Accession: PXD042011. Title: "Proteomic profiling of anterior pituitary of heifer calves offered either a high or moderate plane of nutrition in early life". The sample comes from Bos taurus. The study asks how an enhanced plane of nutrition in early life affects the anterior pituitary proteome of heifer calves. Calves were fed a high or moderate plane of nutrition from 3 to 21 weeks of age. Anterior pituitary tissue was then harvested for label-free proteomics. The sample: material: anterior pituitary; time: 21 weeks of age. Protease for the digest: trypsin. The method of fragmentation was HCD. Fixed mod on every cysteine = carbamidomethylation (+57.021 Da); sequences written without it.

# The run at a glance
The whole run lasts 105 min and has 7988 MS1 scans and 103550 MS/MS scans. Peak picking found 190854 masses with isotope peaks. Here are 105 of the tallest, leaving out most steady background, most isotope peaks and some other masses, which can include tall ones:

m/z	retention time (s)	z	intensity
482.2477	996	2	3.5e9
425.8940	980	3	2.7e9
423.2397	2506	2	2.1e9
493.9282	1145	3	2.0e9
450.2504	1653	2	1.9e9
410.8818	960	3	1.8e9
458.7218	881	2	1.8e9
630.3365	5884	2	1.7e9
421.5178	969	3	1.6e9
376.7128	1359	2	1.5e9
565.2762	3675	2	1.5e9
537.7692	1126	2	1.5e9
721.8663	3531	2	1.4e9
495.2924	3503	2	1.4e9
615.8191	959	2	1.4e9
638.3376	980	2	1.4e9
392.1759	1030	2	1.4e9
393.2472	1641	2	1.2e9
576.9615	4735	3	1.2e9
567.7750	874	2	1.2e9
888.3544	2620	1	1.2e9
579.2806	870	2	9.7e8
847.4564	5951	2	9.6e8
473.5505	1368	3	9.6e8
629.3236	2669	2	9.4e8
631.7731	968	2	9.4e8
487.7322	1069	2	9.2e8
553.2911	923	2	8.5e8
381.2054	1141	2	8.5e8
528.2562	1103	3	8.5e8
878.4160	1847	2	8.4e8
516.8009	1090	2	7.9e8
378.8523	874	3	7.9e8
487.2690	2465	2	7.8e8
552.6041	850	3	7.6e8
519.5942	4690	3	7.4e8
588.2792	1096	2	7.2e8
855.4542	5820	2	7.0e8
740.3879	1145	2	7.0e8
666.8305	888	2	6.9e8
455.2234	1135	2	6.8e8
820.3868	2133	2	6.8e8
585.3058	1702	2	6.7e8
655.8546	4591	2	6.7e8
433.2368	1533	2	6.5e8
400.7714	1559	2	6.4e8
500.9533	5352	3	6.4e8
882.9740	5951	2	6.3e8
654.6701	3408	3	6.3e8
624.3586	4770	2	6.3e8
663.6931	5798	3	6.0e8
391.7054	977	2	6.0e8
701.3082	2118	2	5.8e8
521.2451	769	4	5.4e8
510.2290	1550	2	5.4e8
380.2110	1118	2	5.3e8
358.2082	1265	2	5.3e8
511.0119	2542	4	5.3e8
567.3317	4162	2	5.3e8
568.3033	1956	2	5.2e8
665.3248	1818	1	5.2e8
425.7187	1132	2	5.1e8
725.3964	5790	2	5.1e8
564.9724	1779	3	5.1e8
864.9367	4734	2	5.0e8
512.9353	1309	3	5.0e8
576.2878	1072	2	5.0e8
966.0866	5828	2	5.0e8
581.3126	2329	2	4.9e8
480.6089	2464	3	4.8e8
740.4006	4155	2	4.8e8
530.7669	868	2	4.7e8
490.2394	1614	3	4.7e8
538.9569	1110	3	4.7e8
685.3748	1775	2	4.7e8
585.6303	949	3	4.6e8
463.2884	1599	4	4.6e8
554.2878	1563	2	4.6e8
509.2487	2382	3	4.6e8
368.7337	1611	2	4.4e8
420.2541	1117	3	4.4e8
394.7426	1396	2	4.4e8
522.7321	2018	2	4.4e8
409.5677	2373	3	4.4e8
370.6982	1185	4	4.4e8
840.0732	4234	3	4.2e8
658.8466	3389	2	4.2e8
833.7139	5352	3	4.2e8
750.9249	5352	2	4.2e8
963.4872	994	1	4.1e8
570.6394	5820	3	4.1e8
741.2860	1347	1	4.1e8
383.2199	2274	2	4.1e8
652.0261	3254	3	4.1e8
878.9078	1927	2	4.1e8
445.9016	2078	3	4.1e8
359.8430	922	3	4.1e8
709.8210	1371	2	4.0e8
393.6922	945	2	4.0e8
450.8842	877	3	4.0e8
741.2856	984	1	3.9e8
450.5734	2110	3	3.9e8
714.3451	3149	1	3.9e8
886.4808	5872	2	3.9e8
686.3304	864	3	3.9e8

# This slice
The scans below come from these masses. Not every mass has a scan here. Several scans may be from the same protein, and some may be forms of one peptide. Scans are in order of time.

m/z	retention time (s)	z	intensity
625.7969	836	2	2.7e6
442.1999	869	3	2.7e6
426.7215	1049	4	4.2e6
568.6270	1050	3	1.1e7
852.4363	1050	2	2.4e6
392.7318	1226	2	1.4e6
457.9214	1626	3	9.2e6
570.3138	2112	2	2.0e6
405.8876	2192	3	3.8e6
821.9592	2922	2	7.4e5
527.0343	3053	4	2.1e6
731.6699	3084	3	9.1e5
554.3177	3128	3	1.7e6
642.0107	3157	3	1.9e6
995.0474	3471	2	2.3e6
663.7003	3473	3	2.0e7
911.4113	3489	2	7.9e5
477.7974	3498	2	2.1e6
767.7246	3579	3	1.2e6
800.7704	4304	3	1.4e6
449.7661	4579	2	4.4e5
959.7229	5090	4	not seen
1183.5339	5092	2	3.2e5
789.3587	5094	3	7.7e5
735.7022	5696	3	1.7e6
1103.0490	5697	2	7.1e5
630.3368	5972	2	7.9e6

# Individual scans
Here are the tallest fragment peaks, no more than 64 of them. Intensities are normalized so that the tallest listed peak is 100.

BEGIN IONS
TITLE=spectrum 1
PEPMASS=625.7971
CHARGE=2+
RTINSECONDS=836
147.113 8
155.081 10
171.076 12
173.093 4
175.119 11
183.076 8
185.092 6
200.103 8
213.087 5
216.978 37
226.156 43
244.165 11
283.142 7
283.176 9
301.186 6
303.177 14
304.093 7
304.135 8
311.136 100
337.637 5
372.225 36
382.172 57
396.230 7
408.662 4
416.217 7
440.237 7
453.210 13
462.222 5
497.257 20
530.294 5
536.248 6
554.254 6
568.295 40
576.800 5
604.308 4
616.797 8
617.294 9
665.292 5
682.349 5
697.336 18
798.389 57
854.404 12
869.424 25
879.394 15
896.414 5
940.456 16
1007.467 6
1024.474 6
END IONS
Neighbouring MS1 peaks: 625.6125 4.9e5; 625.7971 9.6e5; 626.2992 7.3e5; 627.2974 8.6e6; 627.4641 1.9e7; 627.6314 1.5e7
Candidate peptides:
#1 [Gln->pyro-Glu]-QAQAATEAGHQR, confident, 99%
Peak assignments: a2 (155.081); AT internal (173.093); y1 (175.119); b2 (183.076); AQ internal (200.103); a3 (283.142); y2 (303.177); b3 (311.136); b4 (382.172); y3 (440.237); b5 (453.210); y9-NH3++ (462.222); y4 (497.257); b6-H2O (536.248); b6 (554.254); y5 (568.295); prec-H2O++ (616.797); prec-H2O++ 13C (617.294); b7-H2O (665.292); y6 (697.336); y7 (798.389); y8 (869.424); y9 (940.456)

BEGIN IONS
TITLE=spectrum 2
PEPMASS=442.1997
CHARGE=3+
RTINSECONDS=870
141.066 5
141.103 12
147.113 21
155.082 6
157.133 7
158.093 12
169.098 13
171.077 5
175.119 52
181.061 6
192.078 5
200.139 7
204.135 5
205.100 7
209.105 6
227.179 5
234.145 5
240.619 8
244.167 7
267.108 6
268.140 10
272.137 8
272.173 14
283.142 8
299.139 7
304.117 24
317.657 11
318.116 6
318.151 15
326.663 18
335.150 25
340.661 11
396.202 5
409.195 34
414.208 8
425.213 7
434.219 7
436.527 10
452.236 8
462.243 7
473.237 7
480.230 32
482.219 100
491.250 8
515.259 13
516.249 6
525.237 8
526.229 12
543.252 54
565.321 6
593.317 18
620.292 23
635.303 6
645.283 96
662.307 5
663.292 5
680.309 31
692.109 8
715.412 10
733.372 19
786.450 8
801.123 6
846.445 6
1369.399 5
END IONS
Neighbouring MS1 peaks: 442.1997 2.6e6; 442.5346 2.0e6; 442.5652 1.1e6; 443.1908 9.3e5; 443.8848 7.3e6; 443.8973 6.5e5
Candidate peptides:
#1 QREEHYFCR, confident, 99%
Peak assignments: y1-NH3 (158.093); y1 (175.119); EH internal (267.108); b2-NH3 (268.140); y2 (335.150); b5++ (340.661); b3-H2O (396.202); b3 (414.208); prec-NH3+++ (436.527); y3 (482.219); a4 (515.259); b4-H2O (525.237); b4-NH3 (526.229); b4 (543.252); y4 (645.283); b5-H2O (662.307); b5-NH3 (663.292); b5 (680.309)
Another precursor seems to contribute: RDHALLEEQSK (3+), giving y1 (147.113); y2 (234.145); b2 (272.137); b3 (409.195); b4 (480.230); b5 (593.317); y5 (620.292); y6 (733.372)

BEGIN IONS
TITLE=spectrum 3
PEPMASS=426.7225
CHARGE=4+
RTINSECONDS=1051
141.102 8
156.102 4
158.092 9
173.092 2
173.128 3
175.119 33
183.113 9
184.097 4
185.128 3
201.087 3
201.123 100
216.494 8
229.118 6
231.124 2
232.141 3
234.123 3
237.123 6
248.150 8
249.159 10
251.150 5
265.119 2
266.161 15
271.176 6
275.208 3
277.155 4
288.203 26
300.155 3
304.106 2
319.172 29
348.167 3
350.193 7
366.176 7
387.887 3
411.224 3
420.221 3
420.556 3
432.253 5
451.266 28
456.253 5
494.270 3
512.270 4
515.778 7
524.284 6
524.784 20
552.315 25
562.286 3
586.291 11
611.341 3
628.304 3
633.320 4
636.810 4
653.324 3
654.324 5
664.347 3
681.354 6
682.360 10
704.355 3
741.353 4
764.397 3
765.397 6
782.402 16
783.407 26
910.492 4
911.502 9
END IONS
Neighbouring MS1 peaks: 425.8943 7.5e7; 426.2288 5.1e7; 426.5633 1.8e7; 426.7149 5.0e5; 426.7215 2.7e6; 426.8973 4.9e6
Candidate peptides:
#1 EREALRTEADTISGR, probable, 90%
Peak assignments: y1-NH3 (158.092); y1 (175.119); y2 (232.141); y3 (319.172); b7-NH3++ (420.221); y4 (432.253); b10++ (586.291); b11-NH3++ (628.304); b11++ (636.810); b14++ (765.397)
Another precursor seems to contribute: DLHKTETYLR (3+), giving b2 (229.118); y2 (288.203); b3 (366.176); y3 (451.266); b4 (494.270); y4 (552.315); y5 (681.354); y6 (782.402)

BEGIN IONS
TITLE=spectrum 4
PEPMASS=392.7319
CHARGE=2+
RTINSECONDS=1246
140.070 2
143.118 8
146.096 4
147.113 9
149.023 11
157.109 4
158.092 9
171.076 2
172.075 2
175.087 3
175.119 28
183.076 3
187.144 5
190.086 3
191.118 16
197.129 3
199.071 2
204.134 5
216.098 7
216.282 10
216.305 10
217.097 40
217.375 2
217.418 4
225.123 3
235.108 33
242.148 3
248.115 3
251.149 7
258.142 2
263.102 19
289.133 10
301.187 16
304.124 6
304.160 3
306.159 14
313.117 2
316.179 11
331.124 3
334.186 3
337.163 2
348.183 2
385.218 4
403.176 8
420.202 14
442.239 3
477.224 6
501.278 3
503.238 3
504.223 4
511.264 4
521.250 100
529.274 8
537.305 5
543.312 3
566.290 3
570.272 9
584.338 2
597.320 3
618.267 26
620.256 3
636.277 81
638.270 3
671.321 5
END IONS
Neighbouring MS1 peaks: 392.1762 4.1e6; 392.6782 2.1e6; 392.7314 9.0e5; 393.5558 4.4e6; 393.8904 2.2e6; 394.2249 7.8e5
Candidate peptides:
#1 LQLEPGK, probable, 85%
#2 none of these, unlikely, 15%
Peak assignments: y1 (147.113); y2 (204.134); b2-NH3 (225.123); b2 (242.148); y3 (301.187); y5 (543.312)
Another precursor seems to contribute: RLDGSLDFKK (3+), giving b3 (385.218); b4 (442.239); b5 (529.274); y4 (537.305)

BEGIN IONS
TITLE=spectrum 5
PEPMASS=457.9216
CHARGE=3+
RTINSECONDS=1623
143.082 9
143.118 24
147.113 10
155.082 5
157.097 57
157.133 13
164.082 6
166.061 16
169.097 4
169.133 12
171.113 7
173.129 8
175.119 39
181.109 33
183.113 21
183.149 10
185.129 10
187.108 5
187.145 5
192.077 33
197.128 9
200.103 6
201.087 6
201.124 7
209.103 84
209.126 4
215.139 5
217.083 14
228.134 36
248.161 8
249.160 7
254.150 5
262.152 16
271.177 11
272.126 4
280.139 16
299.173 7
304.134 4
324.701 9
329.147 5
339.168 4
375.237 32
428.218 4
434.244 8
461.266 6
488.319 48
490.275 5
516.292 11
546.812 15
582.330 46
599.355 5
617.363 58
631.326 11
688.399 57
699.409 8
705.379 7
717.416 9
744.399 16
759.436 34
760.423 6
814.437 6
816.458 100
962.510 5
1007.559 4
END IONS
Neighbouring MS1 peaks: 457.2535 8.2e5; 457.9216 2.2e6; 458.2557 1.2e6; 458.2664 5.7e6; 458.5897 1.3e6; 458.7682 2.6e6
Candidate peptides:
#1 AHALTTEGIFRR, probable, 90%
Peak assignments: y1 (175.119); a2 (181.109); b2 (209.103); b3 (280.139); y5++ (324.701); y11+++ (434.244); y3-NH3 (461.266); y9++ (546.812); y10++ (582.330); y8-NH3 (962.510)
Another precursor seems to contribute: VGAAEIISR (2+), giving b2 (157.097); b3 (228.134); y2 (262.152); b4 (299.173); y3 (375.237); y4 (488.319); y5 (617.363); y6 (688.399); y7 (759.436); y8 (816.458)

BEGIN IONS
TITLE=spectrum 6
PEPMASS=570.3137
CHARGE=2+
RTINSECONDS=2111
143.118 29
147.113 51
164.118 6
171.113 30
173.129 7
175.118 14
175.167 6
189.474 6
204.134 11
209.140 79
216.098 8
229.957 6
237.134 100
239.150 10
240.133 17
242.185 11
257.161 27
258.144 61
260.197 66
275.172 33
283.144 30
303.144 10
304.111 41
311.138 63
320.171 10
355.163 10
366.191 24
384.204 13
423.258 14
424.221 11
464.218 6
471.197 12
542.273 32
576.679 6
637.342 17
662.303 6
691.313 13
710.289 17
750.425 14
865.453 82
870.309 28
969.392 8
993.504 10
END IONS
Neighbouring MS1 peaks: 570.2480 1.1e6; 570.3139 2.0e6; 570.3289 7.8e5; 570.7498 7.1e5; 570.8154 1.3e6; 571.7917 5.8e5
Candidate peptides:
#1 YRVFALDQK, probable, 85%
#2 none of these, unlikely, 15%
Peak assignments: y1 (147.113); y2-H2O (257.161); y2-NH3 (258.144); y2 (275.172); b2-NH3 (303.144); b2 (320.171); b7-H2O++ (424.221); b5 (637.342); b6 (750.425); b7 (865.453); b8 (993.504)

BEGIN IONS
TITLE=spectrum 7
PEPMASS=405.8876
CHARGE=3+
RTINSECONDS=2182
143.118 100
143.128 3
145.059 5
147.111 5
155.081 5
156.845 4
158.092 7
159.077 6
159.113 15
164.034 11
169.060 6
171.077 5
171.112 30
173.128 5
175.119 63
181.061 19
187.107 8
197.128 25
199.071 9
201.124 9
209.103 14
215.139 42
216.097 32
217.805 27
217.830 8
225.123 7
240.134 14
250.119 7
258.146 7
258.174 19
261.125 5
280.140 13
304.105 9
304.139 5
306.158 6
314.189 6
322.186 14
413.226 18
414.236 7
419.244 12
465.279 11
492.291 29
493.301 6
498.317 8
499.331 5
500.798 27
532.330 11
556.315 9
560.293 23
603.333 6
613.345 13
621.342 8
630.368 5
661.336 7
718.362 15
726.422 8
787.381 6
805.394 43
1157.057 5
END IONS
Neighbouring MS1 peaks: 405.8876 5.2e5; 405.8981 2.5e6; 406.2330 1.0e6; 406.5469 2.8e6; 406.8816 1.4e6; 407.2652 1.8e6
Against scan 5, this peptide measures about 156.10 Da lighter. Recurring here: that scan's b2, b3 and y1.
Candidate peptides:
#1 AHALTTEGIFR, confident, 99%
Peak assignments: y1-NH3 (158.092); y1 (175.119); b2 (209.103); b3 (280.140); y2 (322.186); y4 (492.291)

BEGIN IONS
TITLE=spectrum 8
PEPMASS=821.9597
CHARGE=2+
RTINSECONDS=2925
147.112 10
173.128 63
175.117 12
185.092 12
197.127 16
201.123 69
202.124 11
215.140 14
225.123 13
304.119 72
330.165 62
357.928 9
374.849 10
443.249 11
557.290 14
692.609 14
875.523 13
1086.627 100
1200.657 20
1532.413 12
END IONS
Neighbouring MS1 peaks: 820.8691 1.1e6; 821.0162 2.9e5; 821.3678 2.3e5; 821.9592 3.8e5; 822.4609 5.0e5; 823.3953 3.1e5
Candidate peptides:
#1 SLELNPNSSTALLRK, probable, 90%
Peak assignments: y1 (147.112); a2 (173.128); b2 (201.123); b3 (330.165); b4 (443.249); b5 (557.290); y8 (875.523); y10 (1086.627); y11 (1200.657)

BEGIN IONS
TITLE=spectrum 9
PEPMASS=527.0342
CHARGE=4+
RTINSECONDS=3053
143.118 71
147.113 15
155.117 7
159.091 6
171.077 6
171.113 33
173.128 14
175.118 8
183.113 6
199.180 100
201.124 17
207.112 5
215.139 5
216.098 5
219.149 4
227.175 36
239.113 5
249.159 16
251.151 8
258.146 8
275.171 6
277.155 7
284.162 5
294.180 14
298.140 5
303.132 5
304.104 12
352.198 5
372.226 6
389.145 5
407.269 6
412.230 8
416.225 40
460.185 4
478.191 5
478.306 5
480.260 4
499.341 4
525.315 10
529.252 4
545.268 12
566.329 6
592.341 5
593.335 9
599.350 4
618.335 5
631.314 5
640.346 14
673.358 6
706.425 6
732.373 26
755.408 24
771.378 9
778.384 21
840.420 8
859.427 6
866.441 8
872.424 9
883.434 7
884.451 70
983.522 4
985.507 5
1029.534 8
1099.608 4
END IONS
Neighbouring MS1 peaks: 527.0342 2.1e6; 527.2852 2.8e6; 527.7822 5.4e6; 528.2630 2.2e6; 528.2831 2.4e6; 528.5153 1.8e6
Candidate peptides:
#1 LILSTNPEAHGLWKEPGSR, confident, 99%
Peak assignments: imm(W) (159.091); y1 (175.118); a2 (199.180); b2 (227.175); PEA internal (298.140); STN internal (303.132); y4 (416.225); y5 (545.268); y6 (673.358); y13++ (732.373); y16++ (883.434)
Another precursor seems to contribute: AVEYNALFK (2+), giving y1 (147.113); b2 (171.113); y2 (294.180); y5 (592.341); y6 (755.408); y7 (884.451); y8 (983.522)

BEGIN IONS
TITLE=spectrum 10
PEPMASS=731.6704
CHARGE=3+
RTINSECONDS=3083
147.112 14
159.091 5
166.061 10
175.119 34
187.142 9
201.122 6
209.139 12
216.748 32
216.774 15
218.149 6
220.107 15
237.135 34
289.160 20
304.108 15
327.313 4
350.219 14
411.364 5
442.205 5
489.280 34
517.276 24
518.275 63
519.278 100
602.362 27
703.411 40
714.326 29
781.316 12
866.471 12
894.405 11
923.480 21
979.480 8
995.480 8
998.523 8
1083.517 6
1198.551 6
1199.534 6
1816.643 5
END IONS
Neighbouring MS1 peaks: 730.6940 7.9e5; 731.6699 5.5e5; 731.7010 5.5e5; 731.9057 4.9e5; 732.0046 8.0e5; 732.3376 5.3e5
Candidate peptides:
#1 NEKYDMITDCGYTISQVR, confident, 99%
Peak assignments: y1 (175.119); y4 (489.280); y5 (602.362); y6 (703.411); b6 (781.316); y7 (866.471); b7 (894.405); y8 (923.480); y9 (1083.517); y10 (1198.551)

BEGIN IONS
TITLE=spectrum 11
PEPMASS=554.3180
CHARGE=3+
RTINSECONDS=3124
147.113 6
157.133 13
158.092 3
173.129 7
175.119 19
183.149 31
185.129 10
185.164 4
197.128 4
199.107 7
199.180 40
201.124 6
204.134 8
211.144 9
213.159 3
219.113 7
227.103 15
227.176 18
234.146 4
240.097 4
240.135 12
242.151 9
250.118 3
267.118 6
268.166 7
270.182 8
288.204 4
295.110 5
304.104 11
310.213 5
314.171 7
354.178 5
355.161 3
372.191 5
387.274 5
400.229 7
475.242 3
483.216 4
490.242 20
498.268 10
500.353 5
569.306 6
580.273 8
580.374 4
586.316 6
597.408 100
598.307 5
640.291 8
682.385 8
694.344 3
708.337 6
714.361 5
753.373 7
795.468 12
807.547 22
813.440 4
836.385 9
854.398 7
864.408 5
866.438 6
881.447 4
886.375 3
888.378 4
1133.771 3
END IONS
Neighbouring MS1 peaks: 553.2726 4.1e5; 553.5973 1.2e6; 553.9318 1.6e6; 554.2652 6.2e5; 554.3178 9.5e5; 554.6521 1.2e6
Candidate peptides:
#1 EKNPEQQPIPLVLR, confident, 99%
Peak assignments: y1-NH3 (158.092); y1 (175.119); b2-H2O (240.135); y2 (288.204); PLV internal (310.213); b3-H2O (354.178); b3-NH3 (355.161); b3 (372.191); y3 (387.274); y4 (500.353); b5-H2O (580.273); y5-NH3 (580.374); y5 (597.408); b6-H2O (708.337); y7 (807.547); b7-H2O (836.385); b7 (854.398)

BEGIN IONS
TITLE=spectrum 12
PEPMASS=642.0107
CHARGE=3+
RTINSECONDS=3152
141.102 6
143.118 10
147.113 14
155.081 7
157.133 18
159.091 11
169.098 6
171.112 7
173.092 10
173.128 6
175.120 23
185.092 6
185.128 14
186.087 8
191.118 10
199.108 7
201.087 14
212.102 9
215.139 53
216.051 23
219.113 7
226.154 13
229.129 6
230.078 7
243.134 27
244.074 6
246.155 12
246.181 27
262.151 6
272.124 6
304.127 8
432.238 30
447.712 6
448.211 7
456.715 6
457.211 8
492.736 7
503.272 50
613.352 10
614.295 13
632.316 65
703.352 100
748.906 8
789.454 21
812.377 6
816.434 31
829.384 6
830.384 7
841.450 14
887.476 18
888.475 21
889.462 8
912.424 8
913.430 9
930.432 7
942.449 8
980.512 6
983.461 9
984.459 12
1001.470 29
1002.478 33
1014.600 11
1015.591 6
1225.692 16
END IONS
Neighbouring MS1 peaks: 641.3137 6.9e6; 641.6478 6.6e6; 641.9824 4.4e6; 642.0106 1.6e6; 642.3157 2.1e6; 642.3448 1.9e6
Candidate peptides:
#1 LEGQGDVPNPKPFIADVK, probable, 90%
Peak assignments: y1 (147.113); a2 (215.139); b2 (243.134); y2 (246.181); GDV internal (272.124); y11++ (613.352); y14++ (748.906); y7 (789.454); y16++ (841.450); b17++ (889.462); y9 (1014.600); y11 (1225.692)

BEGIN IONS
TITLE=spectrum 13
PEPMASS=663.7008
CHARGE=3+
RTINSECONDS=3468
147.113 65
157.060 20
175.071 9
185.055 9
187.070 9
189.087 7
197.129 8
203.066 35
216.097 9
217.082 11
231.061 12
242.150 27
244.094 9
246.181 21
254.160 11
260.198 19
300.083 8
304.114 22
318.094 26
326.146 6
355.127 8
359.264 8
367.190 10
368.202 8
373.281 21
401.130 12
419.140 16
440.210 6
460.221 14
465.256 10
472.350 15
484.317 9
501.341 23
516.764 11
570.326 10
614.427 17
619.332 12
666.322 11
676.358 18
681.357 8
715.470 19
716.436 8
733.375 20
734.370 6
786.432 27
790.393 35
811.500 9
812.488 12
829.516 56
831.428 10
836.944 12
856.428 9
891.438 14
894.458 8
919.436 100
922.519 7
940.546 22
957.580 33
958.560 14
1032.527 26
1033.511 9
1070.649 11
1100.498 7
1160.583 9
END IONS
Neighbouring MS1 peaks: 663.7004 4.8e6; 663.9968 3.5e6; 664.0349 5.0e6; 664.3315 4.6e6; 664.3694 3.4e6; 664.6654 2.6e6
Candidate peptides:
#1 RPPGGPGGGGELQNTLQLIK, confident, 99%
Peak assignments: y1 (147.113); GE internal (187.070); NT internal (216.097); LQ internal (242.150); GGE internal (244.094); b2 (254.160); y2 (260.198); PGGGG internal (326.146); b9++ (367.190); y3 (373.281); b11++ (460.221); b5 (465.256); y4-NH3 (484.317); y4 (501.341); b12++ (516.764); y5 (614.427); b7 (619.332); b8 (676.358); y6 (715.470); b9 (733.375); b10 (790.393); y7-H2O (811.500); y7-NH3 (812.488); y7 (829.516); a11 (891.438); b11 (919.436); y8-NH3 (940.546); y8 (957.580); b12 (1032.527); y9 (1070.649); b13 (1160.583)
Another precursor seems to contribute: SDDTPNRPYLDEDLLVK (3+), giving b2 (203.066); y2 (246.181); b3 (318.094); y3 (359.264); b4 (419.140); y4 (472.350)

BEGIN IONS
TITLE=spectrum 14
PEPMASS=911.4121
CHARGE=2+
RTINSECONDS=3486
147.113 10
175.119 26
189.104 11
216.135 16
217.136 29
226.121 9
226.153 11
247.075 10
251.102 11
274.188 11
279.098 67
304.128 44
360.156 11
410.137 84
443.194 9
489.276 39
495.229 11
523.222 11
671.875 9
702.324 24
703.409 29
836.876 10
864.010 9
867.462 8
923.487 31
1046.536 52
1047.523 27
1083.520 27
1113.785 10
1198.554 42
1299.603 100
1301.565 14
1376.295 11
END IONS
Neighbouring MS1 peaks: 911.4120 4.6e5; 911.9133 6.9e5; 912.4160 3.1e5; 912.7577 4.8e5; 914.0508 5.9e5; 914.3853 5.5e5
Against scan 10, the neutral mass is about 371.18 Da lighter. Recurring here: that scan's y1, y4, y6, y8, y9 and y10. Moved by the same mass: scan 10's b6 to 410.137 (b3 here), b7 to 523.222 (b4 here).
Candidate peptides:
#1 YDMITDCGYTISQVR, confident, 99%
Peak assignments: y1 (175.119); DM internal (247.075); a2 (251.102); y2 (274.188); b2 (279.098); DMI internal (360.156); b3 (410.137); y4 (489.276); a4 (495.229); b4 (523.222); y6 (703.409); y8 (923.487); y9 (1083.520); y10 (1198.554); y11 (1299.603)

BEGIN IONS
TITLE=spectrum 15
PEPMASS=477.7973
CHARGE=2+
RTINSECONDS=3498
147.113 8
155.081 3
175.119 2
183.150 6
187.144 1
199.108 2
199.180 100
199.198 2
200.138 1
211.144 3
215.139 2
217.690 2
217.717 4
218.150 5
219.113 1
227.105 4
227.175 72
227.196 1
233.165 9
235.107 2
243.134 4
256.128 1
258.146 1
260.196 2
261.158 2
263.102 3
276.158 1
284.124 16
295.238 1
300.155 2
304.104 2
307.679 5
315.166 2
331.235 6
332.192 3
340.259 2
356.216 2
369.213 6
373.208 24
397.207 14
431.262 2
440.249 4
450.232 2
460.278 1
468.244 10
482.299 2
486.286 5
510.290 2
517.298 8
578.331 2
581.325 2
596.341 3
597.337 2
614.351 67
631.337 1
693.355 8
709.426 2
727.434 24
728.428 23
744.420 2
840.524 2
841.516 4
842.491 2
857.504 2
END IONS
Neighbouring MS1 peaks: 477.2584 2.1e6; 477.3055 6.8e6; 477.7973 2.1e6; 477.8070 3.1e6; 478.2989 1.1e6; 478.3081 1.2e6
Candidate peptides:
#1 LLLEIPEK, confident, 99%
Peak assignments: y1 (147.113); IP-CO internal (183.150); PE-CO internal (199.108); a2 (199.180); IP internal (211.144); LE-CO internal (215.139); PE internal (227.105); b2 (227.175); LE internal (243.134); y2-H2O (258.146); y2 (276.158); b3 (340.259); LLE internal (356.216); y3 (373.208); y4 (486.286); y6 (728.428); y7 (841.516)

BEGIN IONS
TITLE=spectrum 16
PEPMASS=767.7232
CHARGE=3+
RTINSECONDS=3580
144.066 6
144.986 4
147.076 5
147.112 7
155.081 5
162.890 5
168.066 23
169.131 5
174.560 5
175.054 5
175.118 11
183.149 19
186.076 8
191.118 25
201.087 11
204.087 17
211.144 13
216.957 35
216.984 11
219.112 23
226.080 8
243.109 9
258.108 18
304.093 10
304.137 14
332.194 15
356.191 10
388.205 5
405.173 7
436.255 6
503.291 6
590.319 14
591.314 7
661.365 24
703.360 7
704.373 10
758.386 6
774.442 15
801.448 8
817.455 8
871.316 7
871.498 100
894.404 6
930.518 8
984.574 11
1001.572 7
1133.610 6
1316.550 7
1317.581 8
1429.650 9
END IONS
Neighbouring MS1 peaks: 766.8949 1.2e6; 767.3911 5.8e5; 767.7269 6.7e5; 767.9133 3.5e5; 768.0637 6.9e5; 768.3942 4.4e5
Candidate peptides:
#1 SSTFNSQEAHN[Deamidated]ILPLASSQIR, unlikely, 35%
#2 SSTFN[Deamidated]SQEAHNILPLASSQIR, unlikely, 25%
#3 SSTFNSQEAHNILPLASSQIR as its M+1 isotope, unlikely, 20%
#4 SSTFNSQ[Deamidated]EAHNILPLASSQIR, unlikely, 5%
Peak assignments for the first candidate: a2 (147.076); y1 (175.118); b3-H2O (258.108); b4-H2O (405.173); y8++ (436.255); y4 (503.291); y5 (590.319); y6 (661.365); y7 (774.442); y8 (871.498); y9 (984.574); b12 (1317.581)

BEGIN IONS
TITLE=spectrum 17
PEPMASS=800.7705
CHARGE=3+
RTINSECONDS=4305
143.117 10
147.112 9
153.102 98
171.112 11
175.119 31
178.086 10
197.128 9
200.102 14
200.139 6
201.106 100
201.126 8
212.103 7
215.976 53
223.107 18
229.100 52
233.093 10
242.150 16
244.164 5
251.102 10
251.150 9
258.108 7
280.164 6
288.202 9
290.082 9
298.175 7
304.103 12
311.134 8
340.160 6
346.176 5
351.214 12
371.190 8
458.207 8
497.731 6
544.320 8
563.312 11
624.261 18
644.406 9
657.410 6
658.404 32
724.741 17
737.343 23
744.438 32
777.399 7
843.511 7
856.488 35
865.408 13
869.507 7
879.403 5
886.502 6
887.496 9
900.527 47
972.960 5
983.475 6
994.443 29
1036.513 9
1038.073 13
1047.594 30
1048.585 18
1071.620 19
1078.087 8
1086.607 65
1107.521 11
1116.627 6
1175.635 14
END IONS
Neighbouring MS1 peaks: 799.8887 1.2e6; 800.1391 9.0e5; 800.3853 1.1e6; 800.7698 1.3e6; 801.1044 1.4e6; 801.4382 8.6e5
Candidate peptides:
#1 PMPPRPPLPNQQFGVSLQQLR, confident, 99%
Peak assignments: y1 (175.119); a2 (201.106); b2 (229.100); y2 (288.202); PNQ internal (340.160); PPR internal (351.214); y4 (544.320); y5 (657.410); PPRPPL internal (658.404); y19+++ (724.741); y6 (744.438); y7 (843.511); b8 (886.502); y8 (900.527); y18++ (1038.073); y9 (1047.594); y19-NH3++ (1078.087); y19++ (1086.607); y10 (1175.635)

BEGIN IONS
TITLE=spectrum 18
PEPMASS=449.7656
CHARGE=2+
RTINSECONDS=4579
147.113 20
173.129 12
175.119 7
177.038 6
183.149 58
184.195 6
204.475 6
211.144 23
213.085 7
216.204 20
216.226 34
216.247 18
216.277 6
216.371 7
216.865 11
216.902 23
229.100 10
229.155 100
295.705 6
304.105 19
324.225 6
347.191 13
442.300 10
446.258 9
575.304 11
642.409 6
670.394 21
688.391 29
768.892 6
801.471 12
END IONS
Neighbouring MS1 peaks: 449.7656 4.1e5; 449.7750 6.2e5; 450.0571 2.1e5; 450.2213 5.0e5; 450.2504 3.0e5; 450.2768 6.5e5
Candidate peptides:
#1 PLLEVAEK, confident, 99%
Peak assignments: y1 (147.113); a2 (183.149); b2 (211.144); b3 (324.225); y3 (347.191); y4 (446.258); y5 (575.304); y6 (688.391); y7 (801.471)

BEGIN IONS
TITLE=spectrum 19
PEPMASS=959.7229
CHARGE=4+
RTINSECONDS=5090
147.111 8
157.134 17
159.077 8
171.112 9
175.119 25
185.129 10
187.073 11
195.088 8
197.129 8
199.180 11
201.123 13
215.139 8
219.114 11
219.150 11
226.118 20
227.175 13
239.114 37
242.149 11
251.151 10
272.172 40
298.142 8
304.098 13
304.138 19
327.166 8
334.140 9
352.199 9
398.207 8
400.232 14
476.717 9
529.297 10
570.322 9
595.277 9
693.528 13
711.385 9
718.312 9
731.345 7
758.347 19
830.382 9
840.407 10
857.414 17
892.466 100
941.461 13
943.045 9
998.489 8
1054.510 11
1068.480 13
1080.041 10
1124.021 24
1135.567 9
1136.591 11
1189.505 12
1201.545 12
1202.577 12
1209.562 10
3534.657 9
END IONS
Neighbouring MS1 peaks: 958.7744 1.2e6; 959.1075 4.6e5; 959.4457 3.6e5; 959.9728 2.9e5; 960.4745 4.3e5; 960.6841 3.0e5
Candidate peptides:
#1 HTLDQYVESDYTLLYLHHGLTSDNKPSFSWLR, probable, 90%
Peak assignments: y1 (175.119); b2 (239.114); b5++ (298.142); b3 (352.199); y6++ (398.207); b5 (595.277); b12-NH3++ (718.312); b6 (758.347); b7 (857.414); y7 (892.466); y16++ (941.461)

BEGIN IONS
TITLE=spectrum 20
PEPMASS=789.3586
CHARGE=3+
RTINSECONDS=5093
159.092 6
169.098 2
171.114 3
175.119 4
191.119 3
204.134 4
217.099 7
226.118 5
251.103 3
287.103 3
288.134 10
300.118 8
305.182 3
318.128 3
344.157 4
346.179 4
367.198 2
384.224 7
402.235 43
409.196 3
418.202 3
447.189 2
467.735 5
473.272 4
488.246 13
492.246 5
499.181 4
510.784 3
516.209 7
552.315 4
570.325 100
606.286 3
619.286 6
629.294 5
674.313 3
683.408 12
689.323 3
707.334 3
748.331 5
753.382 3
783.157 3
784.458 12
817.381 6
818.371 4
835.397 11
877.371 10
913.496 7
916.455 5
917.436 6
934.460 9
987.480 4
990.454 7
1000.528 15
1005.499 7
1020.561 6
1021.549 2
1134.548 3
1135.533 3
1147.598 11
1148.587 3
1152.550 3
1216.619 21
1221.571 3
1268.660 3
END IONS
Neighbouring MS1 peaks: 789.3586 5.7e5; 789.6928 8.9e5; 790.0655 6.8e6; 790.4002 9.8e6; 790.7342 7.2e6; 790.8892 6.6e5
Candidate peptides:
#1 GDPQYLLDSNSWIEEMPSER, probable, 90%
Peak assignments: imm(W) (159.092); y1 (175.119); y4 (488.246); y5 (619.286); b6 (674.313); y6 (748.331); y7 (877.371); y8 (990.454)

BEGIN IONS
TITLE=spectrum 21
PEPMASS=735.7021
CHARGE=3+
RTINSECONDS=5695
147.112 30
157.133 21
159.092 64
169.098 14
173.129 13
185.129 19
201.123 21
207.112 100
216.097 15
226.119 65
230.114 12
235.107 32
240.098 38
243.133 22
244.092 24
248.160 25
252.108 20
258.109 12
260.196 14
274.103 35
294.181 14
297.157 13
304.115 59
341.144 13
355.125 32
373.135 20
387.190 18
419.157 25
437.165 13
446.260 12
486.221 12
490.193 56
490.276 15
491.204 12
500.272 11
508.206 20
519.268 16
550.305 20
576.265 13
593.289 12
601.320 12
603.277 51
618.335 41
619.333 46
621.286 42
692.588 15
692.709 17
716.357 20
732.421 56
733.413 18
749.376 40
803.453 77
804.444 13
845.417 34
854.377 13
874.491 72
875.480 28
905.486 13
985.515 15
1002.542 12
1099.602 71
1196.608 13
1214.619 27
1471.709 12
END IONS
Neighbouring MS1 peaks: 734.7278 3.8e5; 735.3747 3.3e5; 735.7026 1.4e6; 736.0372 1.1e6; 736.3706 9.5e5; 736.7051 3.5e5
Candidate peptides:
#1 SFSDALIEQDPQAALEELTK, confident, 99%
Peak assignments: y1 (147.112); AL-CO internal (157.133); AL internal (185.129); a2 (207.112); QD-CO internal (216.097); PQ internal (226.119); EQ-CO internal (230.114); b2 (235.107); EQ-H2O internal (240.098); IE internal (243.133); QD internal (244.092); y2 (248.160); EQ internal (258.109); SDA internal (274.103); PQA internal (297.157); QDP internal (341.144); EQD-H2O internal (355.125); EQD internal (373.135); SDAL internal (387.190); b4-H2O (419.157); b4 (437.165); IEQD internal (486.221); b5-H2O (490.193); b5 (508.206); y10++ (550.305); a6 (593.289); y5-H2O (601.320); b6-H2O (603.277); y5 (619.333); b6 (621.286); b7-H2O (716.357); y6 (732.421); y7 (803.453); b8-H2O (845.417); y8 (874.491); y9-NH3 (985.515); y9 (1002.542); y10 (1099.602); y11-H2O (1196.608); y11 (1214.619); y13 (1471.709)

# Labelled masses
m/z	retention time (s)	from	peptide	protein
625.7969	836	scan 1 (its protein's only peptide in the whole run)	[Gln->pyro-Glu]-QAQAATEAGHQR	NRSN1 (rests on one peptide)
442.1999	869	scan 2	QREEHYFCR	MACROD1
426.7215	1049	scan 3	EREALRTEADTISGR	OLFML3
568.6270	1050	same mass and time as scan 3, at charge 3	EREALRTEADTISGR	OLFML3
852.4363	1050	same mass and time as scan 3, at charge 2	EREALRTEADTISGR	OLFML3
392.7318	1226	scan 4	LQLEPGK	C4
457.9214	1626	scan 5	AHALTTEGIFRR	ARHGAP1
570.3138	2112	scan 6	YRVFALDQK	C4
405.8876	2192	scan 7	AHALTTEGIFR	ARHGAP1
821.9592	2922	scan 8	SLELNPNSSTALLRK	SUGT1
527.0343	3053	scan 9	LILSTNPEAHGLWKEPGSR	LGALS3BP
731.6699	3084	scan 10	NEKYDMITDCGYTISQVR	OLFML3
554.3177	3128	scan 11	EKNPEQQPIPLVLR	ARHGAP1
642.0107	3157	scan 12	LEGQGDVPNPKPFIADVK	SUGT1
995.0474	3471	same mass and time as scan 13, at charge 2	RPPGGPGGGGELQNTLQLIK	OLFML3
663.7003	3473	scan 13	RPPGGPGGGGELQNTLQLIK	OLFML3
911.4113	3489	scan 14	YDMITDCGYTISQVR	OLFML3
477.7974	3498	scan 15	LLLEIPEK	COG1
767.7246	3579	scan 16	SSTFNSQEAHN[Deamidated]ILPLASSQIR (uncertain)	COG1
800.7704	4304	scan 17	PMPPRPPLPNQQFGVSLQQLR	ARHGAP1
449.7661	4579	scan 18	PLLEVAEK	OLFML3
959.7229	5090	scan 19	HTLDQYVESDYTLLYLHHGLTSDNKPSFSWLR	ARHGAP1
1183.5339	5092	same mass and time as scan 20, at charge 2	GDPQYLLDSNSWIEEMPSER	C4
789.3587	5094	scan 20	GDPQYLLDSNSWIEEMPSER	C4
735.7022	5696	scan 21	SFSDALIEQDPQAALEELTK	SUGT1
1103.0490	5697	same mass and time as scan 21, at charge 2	SFSDALIEQDPQAALEELTK	SUGT1
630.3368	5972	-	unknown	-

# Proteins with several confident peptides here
- Scans 3, 10, 13, 14 and 18: 5 peptides of Olfactomedin-like protein 3 (OLFML3, Q0VCP3). These scans cover residues 64-86, 126-143 and 224-243 of its 406 residues.
- Scans 4, 6 and 20: 3 peptides of Complement C4 (C4, P01030). These scans cover residues 157-165, 1672-1678 and 1694-1713 of its 1741 residues.
- Scans 5, 7, 11, 17 and 19: 5 peptides of Rho GTPase activating protein 1 (ARHGAP1, F6RWK1). These scans cover residues 110-141, 230-264 and 272-283 of its 439 residues.
- Scans 8, 12 and 21: 3 peptides of Protein SGT1 homolog (SUGT1, Q2KIK0). These scans cover residues 18-37, 72-86 and 230-247 of its 338 residues.
- Scans 15 and 16: 2 peptides of Conserved oligomeric Golgi complex subunit 1 (COG1, E1BK29). These scans cover residues 143-150 and 908-928 of its 1001 residues.